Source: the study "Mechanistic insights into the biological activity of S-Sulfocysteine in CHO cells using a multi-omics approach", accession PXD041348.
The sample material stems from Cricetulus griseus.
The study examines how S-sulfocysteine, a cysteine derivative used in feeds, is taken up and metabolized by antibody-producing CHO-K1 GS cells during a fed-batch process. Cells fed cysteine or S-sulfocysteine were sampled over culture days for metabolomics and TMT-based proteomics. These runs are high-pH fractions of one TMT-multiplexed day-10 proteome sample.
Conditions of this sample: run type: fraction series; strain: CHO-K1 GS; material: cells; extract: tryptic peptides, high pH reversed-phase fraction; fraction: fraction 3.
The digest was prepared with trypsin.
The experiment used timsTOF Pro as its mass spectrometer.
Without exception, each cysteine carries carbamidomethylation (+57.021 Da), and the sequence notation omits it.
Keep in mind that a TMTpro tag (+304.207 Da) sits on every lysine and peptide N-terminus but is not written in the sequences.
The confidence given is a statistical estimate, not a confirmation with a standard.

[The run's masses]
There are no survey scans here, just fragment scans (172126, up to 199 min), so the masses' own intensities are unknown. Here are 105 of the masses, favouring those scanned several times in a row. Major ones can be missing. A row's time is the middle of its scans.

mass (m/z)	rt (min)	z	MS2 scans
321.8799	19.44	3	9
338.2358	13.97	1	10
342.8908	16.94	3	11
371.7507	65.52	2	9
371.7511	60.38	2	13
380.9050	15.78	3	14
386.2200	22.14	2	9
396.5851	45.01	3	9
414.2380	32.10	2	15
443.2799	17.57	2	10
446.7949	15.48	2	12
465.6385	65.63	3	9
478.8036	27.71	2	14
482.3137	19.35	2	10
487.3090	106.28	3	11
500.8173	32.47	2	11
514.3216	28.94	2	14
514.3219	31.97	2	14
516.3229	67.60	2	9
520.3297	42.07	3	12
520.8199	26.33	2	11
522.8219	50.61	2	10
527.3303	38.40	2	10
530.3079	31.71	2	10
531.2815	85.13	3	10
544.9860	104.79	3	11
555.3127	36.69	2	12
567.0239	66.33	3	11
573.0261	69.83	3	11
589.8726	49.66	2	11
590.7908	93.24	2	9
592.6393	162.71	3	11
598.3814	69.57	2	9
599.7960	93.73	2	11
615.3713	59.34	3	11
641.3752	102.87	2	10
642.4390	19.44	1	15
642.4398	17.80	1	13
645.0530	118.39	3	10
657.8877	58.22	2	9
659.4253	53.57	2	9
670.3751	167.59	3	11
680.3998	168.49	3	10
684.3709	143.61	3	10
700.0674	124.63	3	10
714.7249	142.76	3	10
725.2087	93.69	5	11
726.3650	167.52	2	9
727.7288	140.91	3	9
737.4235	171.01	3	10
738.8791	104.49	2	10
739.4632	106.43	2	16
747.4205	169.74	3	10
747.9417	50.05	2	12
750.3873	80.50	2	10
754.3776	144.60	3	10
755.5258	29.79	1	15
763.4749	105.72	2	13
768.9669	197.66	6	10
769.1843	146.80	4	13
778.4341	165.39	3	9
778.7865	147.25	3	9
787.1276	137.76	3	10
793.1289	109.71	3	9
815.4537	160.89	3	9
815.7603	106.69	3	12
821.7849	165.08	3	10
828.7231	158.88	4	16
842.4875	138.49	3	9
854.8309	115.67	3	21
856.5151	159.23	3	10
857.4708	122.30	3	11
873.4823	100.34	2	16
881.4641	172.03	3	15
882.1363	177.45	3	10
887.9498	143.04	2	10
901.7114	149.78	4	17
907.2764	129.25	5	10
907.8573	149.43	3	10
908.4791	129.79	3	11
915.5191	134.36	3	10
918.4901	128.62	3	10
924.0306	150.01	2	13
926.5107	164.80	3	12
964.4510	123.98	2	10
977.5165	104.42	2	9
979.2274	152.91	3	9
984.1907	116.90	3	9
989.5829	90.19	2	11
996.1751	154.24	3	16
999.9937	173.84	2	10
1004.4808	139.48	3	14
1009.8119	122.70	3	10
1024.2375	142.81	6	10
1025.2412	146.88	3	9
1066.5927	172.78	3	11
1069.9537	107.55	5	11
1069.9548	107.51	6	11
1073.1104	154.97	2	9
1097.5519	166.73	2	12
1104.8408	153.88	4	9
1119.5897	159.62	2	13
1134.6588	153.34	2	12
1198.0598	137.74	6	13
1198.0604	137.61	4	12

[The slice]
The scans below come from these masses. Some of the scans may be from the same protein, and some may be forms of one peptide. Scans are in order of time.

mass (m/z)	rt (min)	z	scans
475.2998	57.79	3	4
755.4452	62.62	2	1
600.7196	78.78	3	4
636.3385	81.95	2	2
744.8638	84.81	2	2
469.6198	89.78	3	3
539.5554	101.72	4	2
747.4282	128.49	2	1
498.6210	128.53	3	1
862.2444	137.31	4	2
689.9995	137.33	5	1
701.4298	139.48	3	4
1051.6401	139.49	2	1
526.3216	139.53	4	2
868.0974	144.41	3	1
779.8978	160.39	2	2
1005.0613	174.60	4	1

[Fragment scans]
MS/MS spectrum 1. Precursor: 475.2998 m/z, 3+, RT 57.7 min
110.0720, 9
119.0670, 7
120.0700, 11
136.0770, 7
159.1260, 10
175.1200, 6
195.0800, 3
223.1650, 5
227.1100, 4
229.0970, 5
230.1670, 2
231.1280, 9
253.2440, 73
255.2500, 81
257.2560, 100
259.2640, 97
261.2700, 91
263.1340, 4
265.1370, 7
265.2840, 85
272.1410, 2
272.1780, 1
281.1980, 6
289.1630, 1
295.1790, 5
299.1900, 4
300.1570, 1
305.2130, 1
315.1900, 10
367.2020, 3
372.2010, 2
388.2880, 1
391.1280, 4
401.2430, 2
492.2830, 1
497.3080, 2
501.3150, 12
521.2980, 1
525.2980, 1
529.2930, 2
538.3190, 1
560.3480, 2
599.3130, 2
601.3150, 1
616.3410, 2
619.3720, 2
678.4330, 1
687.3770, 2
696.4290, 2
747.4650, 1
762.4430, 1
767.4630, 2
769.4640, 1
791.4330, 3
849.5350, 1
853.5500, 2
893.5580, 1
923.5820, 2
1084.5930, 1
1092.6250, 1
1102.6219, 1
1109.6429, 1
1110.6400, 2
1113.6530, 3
Peak annotations: 175.1200 (y1 +R); 289.1630 (y2 +N); 501.3150 (y4 +LV); 616.3410 (y5 +D); 687.3770 (y6 +A); 923.5820 (b3 +KAD); 599.3130 (y5-NH3); 300.1570 (y5-NH3^2); 305.2130 (tag ion)
Peptide call: KADLVNR (very likely)

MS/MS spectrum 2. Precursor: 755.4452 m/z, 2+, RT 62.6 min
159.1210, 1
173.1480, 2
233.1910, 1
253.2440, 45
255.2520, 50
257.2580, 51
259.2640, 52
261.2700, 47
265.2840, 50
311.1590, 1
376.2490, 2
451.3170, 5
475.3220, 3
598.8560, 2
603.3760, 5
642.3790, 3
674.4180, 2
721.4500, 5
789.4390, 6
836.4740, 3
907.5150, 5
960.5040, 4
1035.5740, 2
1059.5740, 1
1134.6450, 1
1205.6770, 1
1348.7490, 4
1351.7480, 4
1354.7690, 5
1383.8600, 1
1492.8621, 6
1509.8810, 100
Peak annotations: 451.3170 (y1 +K); 721.4500 (y4 +GNV); 836.4740 (y5 +D); 907.5150 (y6 +A); 1035.5740 (y7 +Q); 1134.6450 (y8 +V); 376.2490 (b1 +A); 475.3220 (b2 +V); 603.3760 (b3 +Q); 674.4180 (b4 +A); 789.4390 (b5 +D); 960.5040 (b7 +GN); 1059.5740 (b8 +V); 1509.8810 (precursor)
Peptide call: AVQADGNVK (very likely)

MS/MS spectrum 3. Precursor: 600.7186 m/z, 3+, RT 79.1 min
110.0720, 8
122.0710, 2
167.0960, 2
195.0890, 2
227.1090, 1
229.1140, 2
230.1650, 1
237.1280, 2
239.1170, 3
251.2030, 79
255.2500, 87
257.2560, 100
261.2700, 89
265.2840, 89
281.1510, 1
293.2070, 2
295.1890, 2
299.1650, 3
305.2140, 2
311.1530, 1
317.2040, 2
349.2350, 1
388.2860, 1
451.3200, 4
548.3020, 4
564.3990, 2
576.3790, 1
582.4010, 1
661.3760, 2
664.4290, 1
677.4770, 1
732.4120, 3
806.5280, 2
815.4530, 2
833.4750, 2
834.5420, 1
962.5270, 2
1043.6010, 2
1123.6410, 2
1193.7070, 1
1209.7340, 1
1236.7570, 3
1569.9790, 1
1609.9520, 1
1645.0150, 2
Peak annotations: 451.3200 (y1 +K); 564.3990 (y2 +I); 677.4770 (y3 +I); 806.5280 (y4 +E); 1123.6410 (b4); 1236.7570 (b5 +I); 305.2140 (tag ion)
Peptide call: QEKEIIK (toss-up); KQEELLK (long shot)

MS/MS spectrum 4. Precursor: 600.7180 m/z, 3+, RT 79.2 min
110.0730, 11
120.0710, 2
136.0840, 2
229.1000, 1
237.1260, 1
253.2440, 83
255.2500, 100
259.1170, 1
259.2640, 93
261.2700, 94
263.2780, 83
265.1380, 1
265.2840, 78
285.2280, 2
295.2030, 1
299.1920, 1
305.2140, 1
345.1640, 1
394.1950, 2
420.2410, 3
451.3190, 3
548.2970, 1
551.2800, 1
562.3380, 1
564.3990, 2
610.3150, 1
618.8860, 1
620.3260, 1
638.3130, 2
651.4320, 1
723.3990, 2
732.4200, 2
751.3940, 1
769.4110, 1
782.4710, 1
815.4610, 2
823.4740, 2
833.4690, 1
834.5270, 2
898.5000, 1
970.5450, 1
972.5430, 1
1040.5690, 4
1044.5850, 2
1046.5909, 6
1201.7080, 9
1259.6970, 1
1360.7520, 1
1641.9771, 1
Peak annotations: 451.3190 (y1 +K); 564.3990 (y2 +I); 562.3380 (b4^2); 618.8860 (b5^2 +I); 305.2140 (tag ion)
Peptide call: QEKEIIK (toss-up); KQEELLK (long shot)

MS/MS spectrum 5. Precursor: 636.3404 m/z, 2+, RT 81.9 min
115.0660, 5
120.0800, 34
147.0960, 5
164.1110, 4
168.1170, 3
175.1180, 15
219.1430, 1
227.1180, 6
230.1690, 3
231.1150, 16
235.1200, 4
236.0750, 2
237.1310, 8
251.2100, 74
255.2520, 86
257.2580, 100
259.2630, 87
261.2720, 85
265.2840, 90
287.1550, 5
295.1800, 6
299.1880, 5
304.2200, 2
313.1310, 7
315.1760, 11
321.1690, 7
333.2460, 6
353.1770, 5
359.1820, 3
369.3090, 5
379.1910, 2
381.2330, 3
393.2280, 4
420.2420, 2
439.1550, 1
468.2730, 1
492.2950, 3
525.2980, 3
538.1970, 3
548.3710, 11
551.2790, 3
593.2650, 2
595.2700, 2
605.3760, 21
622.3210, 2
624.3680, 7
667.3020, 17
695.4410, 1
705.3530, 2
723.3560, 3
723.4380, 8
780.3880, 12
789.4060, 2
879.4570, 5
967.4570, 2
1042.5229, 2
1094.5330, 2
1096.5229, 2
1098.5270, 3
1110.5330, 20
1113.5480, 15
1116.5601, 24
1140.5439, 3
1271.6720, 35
Peak annotations: 175.1180 (y1 +R); 393.2280 (y3 +FA); 492.2950 (y4 +V); 605.3760 (y5 +I); 667.3020 (b3 +CSD); 780.3880 (b4 +I); 879.4570 (b5 +V); 1271.6720 (precursor); 120.0800 (immonium F)
Peptide call: CSDIVFAR (very likely)

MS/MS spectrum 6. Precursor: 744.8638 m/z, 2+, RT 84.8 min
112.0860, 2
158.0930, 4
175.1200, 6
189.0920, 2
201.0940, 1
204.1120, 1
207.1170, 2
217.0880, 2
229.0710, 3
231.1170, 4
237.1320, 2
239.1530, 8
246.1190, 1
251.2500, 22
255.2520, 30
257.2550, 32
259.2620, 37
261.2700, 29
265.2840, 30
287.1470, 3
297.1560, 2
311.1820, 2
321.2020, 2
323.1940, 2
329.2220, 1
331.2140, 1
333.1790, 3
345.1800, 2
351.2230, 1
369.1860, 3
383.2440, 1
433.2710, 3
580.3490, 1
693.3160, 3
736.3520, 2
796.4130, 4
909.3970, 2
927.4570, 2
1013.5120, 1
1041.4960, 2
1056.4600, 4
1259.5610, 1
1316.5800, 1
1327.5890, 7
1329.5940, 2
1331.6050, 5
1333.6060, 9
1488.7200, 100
Peak annotations: 175.1200 (y1 +R); 693.3160 (y5); 909.3970 (y7 +SE); 1056.4600 (y8 +F); 433.2710 (b1 +Q); 580.3490 (b2 +F); 796.4130 (b4 +SE); 927.4570 (b5 +M); 1041.4960 (b6 +N); 158.0930 (y1-NH3); 736.3520 (precursor-NH3^2); 1488.7200 (precursor); 112.0860 (immonium R-NH3)
Peptide call: QFSEMNCLR (very likely)

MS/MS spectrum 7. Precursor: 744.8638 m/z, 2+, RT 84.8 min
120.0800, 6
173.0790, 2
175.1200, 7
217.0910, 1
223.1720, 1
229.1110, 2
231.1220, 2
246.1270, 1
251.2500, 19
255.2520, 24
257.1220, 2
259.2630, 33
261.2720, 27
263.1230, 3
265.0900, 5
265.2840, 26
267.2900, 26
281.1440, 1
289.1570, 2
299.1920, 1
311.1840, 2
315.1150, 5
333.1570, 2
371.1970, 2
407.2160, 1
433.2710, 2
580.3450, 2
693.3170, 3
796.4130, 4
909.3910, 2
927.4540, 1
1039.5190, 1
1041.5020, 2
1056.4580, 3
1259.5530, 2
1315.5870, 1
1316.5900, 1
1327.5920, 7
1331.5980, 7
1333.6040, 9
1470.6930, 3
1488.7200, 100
Same precursor as scan 6 and at about the same time. The peaks in common include scan 6's b2, b4, b5, b6, y1, y5, y7 and y8.
Peak annotations: 175.1200 (y1 +R); 693.3170 (y5); 909.3910 (y7 +SE); 1056.4580 (y8 +F); 433.2710 (b1 +Q); 580.3450 (b2 +F); 796.4130 (b4 +SE); 927.4540 (b5 +M); 1041.5020 (b6 +N); 1488.7200 (precursor); 120.0800 (immonium F)
Peptide call: QFSEMNCLR (very likely)

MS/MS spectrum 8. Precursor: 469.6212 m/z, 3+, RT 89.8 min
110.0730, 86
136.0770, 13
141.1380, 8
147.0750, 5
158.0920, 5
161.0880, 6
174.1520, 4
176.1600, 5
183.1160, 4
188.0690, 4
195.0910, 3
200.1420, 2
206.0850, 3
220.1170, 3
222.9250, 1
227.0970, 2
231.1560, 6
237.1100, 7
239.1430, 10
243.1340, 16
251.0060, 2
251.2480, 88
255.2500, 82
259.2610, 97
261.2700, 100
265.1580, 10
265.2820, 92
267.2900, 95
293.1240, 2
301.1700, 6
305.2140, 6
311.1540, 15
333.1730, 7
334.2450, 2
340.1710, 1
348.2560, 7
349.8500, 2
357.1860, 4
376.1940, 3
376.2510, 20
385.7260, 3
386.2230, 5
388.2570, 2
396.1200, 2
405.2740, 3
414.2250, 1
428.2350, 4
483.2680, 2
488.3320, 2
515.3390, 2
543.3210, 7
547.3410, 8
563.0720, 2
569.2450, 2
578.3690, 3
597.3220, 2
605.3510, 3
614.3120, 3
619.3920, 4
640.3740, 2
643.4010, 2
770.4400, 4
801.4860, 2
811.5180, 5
Peak annotations: -
Peptide call: unassigned

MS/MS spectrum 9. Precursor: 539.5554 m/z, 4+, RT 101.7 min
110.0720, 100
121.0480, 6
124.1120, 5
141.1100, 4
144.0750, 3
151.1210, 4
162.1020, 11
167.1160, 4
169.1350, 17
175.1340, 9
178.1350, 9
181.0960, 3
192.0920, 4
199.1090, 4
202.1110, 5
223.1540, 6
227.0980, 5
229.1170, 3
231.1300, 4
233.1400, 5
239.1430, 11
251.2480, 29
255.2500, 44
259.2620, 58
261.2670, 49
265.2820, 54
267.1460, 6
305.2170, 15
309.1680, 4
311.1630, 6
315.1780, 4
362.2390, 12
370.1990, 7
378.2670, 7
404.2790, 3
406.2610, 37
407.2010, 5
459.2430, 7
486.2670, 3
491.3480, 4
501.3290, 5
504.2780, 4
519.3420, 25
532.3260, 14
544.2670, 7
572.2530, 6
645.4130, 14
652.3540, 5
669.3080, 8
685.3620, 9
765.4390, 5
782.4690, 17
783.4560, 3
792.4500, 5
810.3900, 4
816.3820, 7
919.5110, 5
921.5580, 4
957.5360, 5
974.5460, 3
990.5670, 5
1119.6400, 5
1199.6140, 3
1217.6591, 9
Peak annotations: 532.3260 (y4); 645.4130 (y5 +I); 782.4690 (y6 +H); 990.5670 (y8 +AH); 406.2610 (b1 +T); 519.3420 (b2 +I); 504.2780 (b11^3); 765.4390 (y6-NH3); 1199.6140 (y10-NH3); 501.3290 (b2-H2O); 378.2670 (a1); 491.3480 (a2); 459.2430 (int(AHHI)); 572.2530 (int(PEAHH)); 669.3080 (int(PPEAHH)); 110.0720 (immonium H)
Peptide call: TIPEPPPEAHHIMLLR (very likely)

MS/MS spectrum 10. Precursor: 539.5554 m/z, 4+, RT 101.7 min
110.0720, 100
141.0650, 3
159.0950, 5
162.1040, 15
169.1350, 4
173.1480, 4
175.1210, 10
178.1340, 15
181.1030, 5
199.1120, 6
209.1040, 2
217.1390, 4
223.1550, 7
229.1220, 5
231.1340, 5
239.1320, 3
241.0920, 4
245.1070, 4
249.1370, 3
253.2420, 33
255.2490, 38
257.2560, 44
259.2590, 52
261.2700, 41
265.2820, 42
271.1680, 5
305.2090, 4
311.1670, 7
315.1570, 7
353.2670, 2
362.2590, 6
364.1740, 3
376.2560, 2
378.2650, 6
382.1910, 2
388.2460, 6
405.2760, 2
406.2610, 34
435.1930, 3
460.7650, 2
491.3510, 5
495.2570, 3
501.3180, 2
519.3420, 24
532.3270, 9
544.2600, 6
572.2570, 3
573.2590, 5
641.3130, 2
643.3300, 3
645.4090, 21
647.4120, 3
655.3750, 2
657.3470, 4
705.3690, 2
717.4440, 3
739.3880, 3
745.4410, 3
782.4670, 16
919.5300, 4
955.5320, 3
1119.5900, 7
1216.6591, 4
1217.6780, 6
The same precursor as scan 9 and at about the same time. Shared peaks include that scan's b1, b2, y4, y5 and y6.
Peak annotations: 175.1210 (y1 +R); 532.3270 (y4 +MLL); 645.4090 (y5 +I); 782.4670 (y6 +H); 919.5300 (y7 +H); 1216.6591 (y10 +PEA); 406.2610 (b1 +T); 519.3420 (b2 +I); 745.4410 (b4 +PE); 378.2650 (a1); 491.3510 (a2); 717.4440 (a4); 382.1910 (int(HIM)); 572.2570 (int(PEAHH)); 110.0720 (immonium H)
Peptide call: TIPEPPPEAHHIMLLR (near certain)

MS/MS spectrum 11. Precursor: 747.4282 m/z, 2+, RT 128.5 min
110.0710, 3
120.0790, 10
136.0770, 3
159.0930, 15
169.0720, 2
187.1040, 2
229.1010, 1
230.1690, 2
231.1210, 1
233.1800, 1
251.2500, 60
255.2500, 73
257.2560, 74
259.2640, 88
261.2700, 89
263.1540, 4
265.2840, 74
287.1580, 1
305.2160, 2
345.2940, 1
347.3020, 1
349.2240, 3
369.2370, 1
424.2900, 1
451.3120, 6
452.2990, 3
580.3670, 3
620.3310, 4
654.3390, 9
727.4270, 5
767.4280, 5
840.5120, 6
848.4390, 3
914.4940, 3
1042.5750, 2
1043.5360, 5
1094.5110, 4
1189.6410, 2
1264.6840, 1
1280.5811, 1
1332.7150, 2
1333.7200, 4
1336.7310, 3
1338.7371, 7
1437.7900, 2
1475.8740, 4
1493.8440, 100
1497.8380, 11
Peak annotations: 451.3120 (y1 +K); 580.3670 (y2 +E); 727.4270 (y3 +F); 840.5120 (y4 +L); 1042.5750 (y6 +SD); 654.3390 (b3 +FSD); 767.4280 (b4 +L); 914.4940 (b5 +F); 1043.5360 (b6 +E); 424.2900 (a1); 1493.8440 (precursor); 120.0790 (immonium F); 305.2160 (tag ion)
Peptide call: FSDLFEK (very likely)

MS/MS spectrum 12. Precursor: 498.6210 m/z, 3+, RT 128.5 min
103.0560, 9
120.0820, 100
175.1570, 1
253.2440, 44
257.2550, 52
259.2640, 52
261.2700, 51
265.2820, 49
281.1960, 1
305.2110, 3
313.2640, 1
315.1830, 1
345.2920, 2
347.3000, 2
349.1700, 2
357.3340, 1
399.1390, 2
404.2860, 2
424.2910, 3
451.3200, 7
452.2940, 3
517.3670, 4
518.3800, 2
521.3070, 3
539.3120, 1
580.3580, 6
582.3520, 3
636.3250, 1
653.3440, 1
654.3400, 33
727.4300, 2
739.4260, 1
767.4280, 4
The same neutral mass as scan 11, at another charge and at about the same time. The peaks in common include that scan's b3, b4, y1, y2 and y3.
Peak annotations: 451.3200 (y1 +K); 580.3580 (y2 +E); 727.4300 (y3 +F); 539.3120 (b2 +FS); 654.3400 (b3 +D); 767.4280 (b4 +L); 521.3070 (b2-H2O); 636.3250 (b3-H2O); 424.2910 (a1); 739.4260 (a4); 120.0820 (immonium F); 305.2110 (tag ion)
Peptide call: FSDLFEK (very likely)

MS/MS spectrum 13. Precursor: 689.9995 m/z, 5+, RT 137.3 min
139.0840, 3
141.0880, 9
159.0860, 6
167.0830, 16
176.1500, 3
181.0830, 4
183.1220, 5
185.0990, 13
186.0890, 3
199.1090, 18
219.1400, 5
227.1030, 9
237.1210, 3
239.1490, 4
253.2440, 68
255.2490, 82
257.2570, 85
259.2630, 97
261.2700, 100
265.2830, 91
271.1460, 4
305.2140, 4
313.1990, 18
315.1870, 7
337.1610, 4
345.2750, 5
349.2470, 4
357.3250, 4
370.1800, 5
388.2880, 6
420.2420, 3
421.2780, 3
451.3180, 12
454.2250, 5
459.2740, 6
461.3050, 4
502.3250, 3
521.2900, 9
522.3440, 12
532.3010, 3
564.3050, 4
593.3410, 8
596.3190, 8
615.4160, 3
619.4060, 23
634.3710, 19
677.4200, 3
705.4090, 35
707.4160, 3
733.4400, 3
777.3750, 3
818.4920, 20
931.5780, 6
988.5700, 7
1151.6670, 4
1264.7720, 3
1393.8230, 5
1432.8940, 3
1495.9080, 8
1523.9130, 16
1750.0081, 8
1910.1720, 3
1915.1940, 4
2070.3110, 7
Peak annotations: 451.3180 (y1 +K); 619.4060 (y3 +PA); 733.4400 (y4 +N); 988.5700 (y7 +PSA); 420.2420 (b1 +D); 521.2900 (b2 +T); 634.3710 (b3 +I); 705.4090 (b4 +A); 818.4920 (b5 +L); 931.5780 (b6 +L); 1523.9130 (b8 +CK); 1750.0081 (b10 +PE); 1495.9080 (a8); 305.2140 (tag ion)
Peptide call: DTIALLCKPEPELNAAIPSANPAK (near certain)

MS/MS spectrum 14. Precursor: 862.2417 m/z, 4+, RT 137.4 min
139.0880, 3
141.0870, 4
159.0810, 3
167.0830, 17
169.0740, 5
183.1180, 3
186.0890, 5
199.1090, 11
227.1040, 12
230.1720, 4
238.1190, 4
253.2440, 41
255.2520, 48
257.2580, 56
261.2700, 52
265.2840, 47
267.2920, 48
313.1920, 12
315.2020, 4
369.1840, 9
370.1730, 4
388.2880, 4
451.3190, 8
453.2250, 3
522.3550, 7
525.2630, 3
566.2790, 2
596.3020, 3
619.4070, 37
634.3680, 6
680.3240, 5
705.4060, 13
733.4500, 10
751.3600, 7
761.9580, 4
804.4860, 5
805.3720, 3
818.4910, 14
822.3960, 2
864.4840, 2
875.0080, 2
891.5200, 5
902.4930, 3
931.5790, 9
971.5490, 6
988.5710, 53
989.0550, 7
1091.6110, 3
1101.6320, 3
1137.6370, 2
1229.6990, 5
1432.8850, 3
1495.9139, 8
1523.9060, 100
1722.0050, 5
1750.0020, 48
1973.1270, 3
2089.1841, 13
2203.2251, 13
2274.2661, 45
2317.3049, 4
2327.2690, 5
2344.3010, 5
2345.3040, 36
The same neutral mass as scan 13, in a different charge state and at about the same time. The peaks in common include that scan's b5, b6, b8, b10, y1, y3, y4 and y7.
Peak annotations: 451.3190 (y1 +K); 522.3550 (y2 +A); 619.4070 (y3 +P); 733.4500 (y4 +N); 804.4860 (y5 +A); 891.5200 (y6 +S); 988.5710 (y7 +P); 634.3680 (b3 +DTI); 705.4060 (b4 +A); 818.4910 (b5 +L); 931.5790 (b6 +L); 1091.6110 (b7 +C); 1523.9060 (b8 +K); 1750.0020 (b10 +PE); 2089.1841 (b13 +PEL); 2203.2251 (b14 +N); 2274.2661 (b15 +A); 1137.6370 (b15^2); 2345.3040 (b16 +A); 1229.6990 (b17^2 +I); 971.5490 (y7-NH3); 2327.2690 (b16-H2O); 1495.9139 (a8); 1722.0050 (a10); 2317.3049 (a16); 199.1090 (int(PE-CO)); 227.1040 (int(PE)); 370.1730 (int(PSAN)); 525.2630 (int(PELNA)); 566.2790 (int(PEPEL)); 596.3020 (int(PELNAA)); 680.3240 (int(PEPELN))
Peptide call: DTIALLCKPEPELNAAIPSANPAK (near certain)

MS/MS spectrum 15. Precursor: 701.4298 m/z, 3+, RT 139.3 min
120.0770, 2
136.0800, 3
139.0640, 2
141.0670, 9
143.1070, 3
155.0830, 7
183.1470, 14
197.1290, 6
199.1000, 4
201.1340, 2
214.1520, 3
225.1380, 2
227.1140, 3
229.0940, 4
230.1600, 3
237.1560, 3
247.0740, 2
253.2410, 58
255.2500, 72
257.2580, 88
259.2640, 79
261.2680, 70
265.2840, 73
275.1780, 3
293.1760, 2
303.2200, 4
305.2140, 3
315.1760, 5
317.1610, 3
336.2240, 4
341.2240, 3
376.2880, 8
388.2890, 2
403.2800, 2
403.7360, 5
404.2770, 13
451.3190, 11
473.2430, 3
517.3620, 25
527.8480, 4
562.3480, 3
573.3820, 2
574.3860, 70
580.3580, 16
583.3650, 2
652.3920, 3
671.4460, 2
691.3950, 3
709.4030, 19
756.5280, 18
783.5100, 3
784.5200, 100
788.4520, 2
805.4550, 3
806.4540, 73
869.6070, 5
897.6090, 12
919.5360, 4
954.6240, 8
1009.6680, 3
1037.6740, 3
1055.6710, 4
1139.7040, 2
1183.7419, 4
Peak annotations: 451.3190 (y1 +K); 580.3580 (y2 +E); 709.4030 (y3 +E); 806.4540 (y4 +P); 403.7360 (y4^2); 919.5360 (y5 +I); 404.2770 (b1 +V); 517.3620 (b2 +L); 574.3860 (b3 +G); 671.4460 (b4 +P); 784.5200 (b5 +L); 897.6090 (b6 +I); 954.6240 (b7 +G); 1055.6710 (b8 +T); 1183.7419 (b9 +Q); 562.3480 (y2-H2O); 691.3950 (y3-H2O); 788.4520 (y4-H2O); 1037.6740 (b8-H2O); 376.2880 (a1); 756.5280 (a5); 869.6070 (a6); 305.2140 (tag ion)
Peptide call: VLGPLIGTQIPEEK (near certain)

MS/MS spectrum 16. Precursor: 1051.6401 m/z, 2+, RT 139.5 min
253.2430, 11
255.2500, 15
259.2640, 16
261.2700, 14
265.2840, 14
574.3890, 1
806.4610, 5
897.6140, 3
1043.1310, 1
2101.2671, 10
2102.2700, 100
Same neutral mass as scan 15, at another charge and at about the same time. Recurring here: that scan's b3, b6 and y4.
Peak annotations: 806.4610 (y4); 574.3890 (b3 +VLG); 897.6140 (b6 +PLI); 1043.1310 (precursor-NH3^2); 2102.2700 (precursor)
Peptide call: VLGPLIGTQIPEEK (toss-up)

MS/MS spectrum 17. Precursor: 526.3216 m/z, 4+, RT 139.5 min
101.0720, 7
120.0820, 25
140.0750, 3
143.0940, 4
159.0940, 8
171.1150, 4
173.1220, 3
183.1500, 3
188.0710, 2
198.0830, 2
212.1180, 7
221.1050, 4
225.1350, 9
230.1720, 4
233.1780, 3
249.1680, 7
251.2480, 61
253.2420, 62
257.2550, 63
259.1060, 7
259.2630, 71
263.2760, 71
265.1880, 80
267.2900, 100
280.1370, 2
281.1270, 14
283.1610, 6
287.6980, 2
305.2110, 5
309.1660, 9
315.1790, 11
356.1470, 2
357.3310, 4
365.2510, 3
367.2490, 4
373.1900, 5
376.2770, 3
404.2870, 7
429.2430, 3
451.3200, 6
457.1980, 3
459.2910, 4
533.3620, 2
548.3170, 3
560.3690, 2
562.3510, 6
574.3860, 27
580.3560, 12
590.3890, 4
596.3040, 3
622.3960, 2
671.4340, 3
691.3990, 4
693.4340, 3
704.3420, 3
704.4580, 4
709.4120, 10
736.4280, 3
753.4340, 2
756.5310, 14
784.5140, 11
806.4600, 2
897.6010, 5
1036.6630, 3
Same neutral mass as scan 15, in a different charge state and at about the same time. Recurring here: scan 15's b3, b4, b5, b6, y1, y2, y3 and y4.
Peak annotations: 451.3200 (y1 +K); 580.3560 (y2 +E); 709.4120 (y3 +E); 806.4600 (y4 +P); 404.2870 (b1 +V); 574.3860 (b3 +LG); 671.4340 (b4 +P); 784.5140 (b5 +L); 897.6010 (b6 +I); 562.3510 (y2-H2O); 691.3990 (y3-H2O); 756.5310 (a5); 101.0720 (immonium Q); 305.2110 (tag ion)
Peptide call: VLGPLIGTQIPEEK (very likely)

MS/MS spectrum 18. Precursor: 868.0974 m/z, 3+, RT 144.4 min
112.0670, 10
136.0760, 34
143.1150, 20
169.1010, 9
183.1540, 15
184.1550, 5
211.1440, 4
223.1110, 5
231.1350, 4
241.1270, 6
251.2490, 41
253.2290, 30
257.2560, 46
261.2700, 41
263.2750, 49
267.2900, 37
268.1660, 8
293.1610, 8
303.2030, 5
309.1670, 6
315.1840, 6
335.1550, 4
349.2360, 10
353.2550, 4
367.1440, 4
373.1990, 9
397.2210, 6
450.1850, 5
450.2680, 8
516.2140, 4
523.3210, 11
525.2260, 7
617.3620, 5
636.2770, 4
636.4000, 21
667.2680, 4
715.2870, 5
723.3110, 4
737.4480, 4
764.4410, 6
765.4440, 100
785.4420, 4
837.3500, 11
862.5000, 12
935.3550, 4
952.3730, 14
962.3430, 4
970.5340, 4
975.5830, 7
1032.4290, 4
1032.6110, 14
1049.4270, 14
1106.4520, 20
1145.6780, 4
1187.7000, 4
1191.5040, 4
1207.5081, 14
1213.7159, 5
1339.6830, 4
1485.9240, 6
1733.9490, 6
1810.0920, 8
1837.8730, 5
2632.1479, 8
Peak annotations: 335.1550 (y2 +CR); 450.1850 (y3 +D); 636.2770 (y5 +SV); 723.3110 (y6 +S); 837.3500 (y7 +N); 952.3730 (y8 +D); 1049.4270 (y9 +P); 525.2260 (y9^2); 1106.4520 (y10 +G); 1207.5081 (y11 +T); 1837.8730 (y17); 523.3210 (b2 +AF); 636.4000 (b3 +L); 765.4440 (b4 +E); 862.5000 (b5 +P); 975.5830 (b6 +L); 1032.6110 (b7 +G); 1145.6780 (b8 +L); 935.3550 (y8-NH3); 516.2140 (y9-H2O^2); 737.4480 (a4); 268.1660 (int(PLG)); 136.0760 (immonium Y)
Peptide call: AFLEPLGLSYTGPDNSSVDCR (near certain)

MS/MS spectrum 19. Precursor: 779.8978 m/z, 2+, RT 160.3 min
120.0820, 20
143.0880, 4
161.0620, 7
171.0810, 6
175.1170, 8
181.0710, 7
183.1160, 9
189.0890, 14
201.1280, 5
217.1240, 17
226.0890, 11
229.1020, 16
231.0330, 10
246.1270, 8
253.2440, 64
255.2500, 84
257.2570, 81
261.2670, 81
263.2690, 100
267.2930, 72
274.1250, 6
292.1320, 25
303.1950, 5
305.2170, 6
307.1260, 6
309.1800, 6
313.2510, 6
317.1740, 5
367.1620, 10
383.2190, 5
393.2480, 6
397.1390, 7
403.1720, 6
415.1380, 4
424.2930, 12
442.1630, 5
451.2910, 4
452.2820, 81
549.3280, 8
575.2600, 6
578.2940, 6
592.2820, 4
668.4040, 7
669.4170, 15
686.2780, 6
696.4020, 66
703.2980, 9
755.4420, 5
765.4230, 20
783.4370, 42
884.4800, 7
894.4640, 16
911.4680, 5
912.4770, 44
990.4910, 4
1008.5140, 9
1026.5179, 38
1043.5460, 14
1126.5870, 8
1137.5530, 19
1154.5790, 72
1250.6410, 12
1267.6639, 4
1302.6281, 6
Peak annotations: 292.1320 (y2 +CL); 452.2820 (b1 +F); 696.4020 (b3 +PF); 783.4370 (b4 +S); 912.4770 (b5 +E); 1026.5179 (b6 +N); 1154.5790 (b7 +Q); 1267.6639 (b8 +I); 765.4230 (b4-H2O); 894.4640 (b5-H2O); 1008.5140 (b6-H2O); 1137.5530 (b7-NH3); 1250.6410 (b8-NH3); 668.4040 (a3); 755.4420 (a4); 884.4800 (a5); 1126.5870 (a7); 120.0820 (immonium F)
Peptide call: FPFSENQICL (near certain)

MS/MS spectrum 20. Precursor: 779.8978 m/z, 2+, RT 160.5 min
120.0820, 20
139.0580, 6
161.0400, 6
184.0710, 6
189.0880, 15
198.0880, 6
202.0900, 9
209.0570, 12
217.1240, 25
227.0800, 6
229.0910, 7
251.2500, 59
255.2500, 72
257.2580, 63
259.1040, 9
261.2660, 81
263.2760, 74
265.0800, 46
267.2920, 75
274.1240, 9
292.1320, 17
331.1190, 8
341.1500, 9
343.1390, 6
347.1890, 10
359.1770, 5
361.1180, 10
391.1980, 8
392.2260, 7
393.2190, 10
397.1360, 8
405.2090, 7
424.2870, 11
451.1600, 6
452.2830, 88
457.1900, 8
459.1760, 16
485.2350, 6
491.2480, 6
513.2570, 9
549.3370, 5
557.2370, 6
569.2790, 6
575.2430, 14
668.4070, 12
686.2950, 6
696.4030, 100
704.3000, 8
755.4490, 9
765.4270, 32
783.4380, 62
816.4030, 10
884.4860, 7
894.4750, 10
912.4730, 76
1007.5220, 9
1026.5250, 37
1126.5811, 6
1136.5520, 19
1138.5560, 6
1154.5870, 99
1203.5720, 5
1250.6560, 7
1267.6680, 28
The same precursor as scan 19 and at about the same time. The peaks in common include scan 19's b1, b3, b4, b5, b6, b7, b8 and y2.
Peak annotations: 292.1320 (y2 +CL); 452.2830 (b1 +F); 549.3370 (b2 +P); 696.4030 (b3 +F); 783.4380 (b4 +S); 912.4730 (b5 +E); 1026.5250 (b6 +N); 1154.5870 (b7 +Q); 1267.6680 (b8 +I); 274.1240 (y2-H2O); 765.4270 (b4-H2O); 894.4750 (b5-H2O); 1250.6560 (b8-NH3); 424.2870 (a1); 668.4070 (a3); 884.4860 (a5); 1126.5811 (a7); 485.2350 (int(ENQI)); 575.2430 (int(PFSEN)); 120.0820 (immonium F)
Peptide call: FPFSENQICL (near certain)

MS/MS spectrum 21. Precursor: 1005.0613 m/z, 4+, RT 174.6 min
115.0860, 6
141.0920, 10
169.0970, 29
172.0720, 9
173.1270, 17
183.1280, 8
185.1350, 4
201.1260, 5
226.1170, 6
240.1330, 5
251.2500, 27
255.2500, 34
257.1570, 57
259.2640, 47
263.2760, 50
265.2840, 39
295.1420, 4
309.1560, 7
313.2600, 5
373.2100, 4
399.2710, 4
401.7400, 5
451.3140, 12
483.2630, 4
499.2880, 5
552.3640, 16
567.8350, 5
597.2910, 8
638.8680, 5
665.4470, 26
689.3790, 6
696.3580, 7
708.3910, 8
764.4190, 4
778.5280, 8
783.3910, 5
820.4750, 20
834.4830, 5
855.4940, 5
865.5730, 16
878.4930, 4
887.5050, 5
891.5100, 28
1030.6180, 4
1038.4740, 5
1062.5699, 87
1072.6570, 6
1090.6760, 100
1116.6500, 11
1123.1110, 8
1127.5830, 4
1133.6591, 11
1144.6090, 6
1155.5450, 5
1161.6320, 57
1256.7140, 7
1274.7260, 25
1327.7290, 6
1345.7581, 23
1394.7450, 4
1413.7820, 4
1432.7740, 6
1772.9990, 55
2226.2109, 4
Peak annotations: 451.3140 (y1 +K); 552.3640 (y2 +T); 665.4470 (y3 +L); 778.5280 (y4 +I); 865.5730 (y5 +S); 1090.6760 (y7 +PQ); 1123.1110 (y19^2); 820.4750 (b5); 891.5100 (b6 +A); 1062.5699 (b8 +NG); 1161.6320 (b9 +V); 1274.7260 (b10 +L); 1345.7581 (b11 +A); 1432.7740 (b12 +S); 1772.9990 (b15 +LNL); 1072.6570 (y7-H2O); 689.3790 (b4-H2O); 1144.6090 (b9-NH3); 1256.7140 (b10-H2O); 1327.7290 (b11-H2O); 169.0970 (int(PA)); 172.0720 (int(NG)); 226.1170 (int(PQ)); 240.1330 (int(PAA))
Peptide call: EATTLANGVLASLNLPAAIEDVSGDTVPQSILTK (very likely)

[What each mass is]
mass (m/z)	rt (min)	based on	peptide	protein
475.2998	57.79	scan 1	KADLVNR	Programmed cell death 6-interacting protein (G3H2N6)
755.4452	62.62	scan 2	AVQADGNVK	Programmed cell death 6-interacting protein (G3H2N6)
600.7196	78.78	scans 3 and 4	QEKEIIK (only a guess)	-
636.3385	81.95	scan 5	CSDIVFAR	Programmed cell death 6-interacting protein (G3H2N6)
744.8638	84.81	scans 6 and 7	QFSEMNCLR	Glutathione S-transferase theta-2 (G3HY07)
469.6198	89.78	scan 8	no label	-
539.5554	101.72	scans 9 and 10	TIPEPPPEAHHIMLLR	Glutathione S-transferase theta-2 (G3HY07)
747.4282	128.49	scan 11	FSDLFEK	Programmed cell death 6-interacting protein (G3H2N6)
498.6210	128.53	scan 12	FSDLFEK	Programmed cell death 6-interacting protein (G3H2N6)
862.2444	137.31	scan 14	DTIALLCKPEPELNAAIPSANPAK	Programmed cell death 6-interacting protein (G3H2N6)
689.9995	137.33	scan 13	DTIALLCKPEPELNAAIPSANPAK	Programmed cell death 6-interacting protein (G3H2N6)
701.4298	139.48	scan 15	VLGPLIGTQIPEEK	Glutathione S-transferase theta-2 (G3HY07)
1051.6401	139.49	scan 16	VLGPLIGTQIPEEK (uncertain)	Glutathione S-transferase theta-2 (G3HY07), if the peptide is right
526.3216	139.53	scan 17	VLGPLIGTQIPEEK	Glutathione S-transferase theta-2 (G3HY07)
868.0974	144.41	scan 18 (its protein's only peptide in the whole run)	AFLEPLGLSYTGPDNSSVDCR	Leukocyte receptor cluster member 8 isoform X5 (A0A9J7GI76) (rests on one peptide)
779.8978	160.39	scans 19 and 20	FPFSENQICL	Programmed cell death 6-interacting protein (G3H2N6)
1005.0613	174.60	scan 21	EATTLANGVLASLNLPAAIEDVSGDTVPQSILTK	Programmed cell death 6-interacting protein (G3H2N6)

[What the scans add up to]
- Scans 1, 2, 5, 11, 12, 13, 14, 19, 20 and 21: 7 peptides of Programmed cell death 6-interacting protein (I79_004454, G3H2N6). These scans cover residues 82-91, 351-357, 374-380, 387-420, 502-510, 518-541 and 691-698 of its 867 residues.
- Scans 6, 7, 9, 10, 15 and 17: 3 peptides of Glutathione S-transferase theta-2 (LOC100766034, G3HY07). These scans cover residues 44-52, 118-131 and 224-239 of its 244 residues. Scan 16 may belong here too.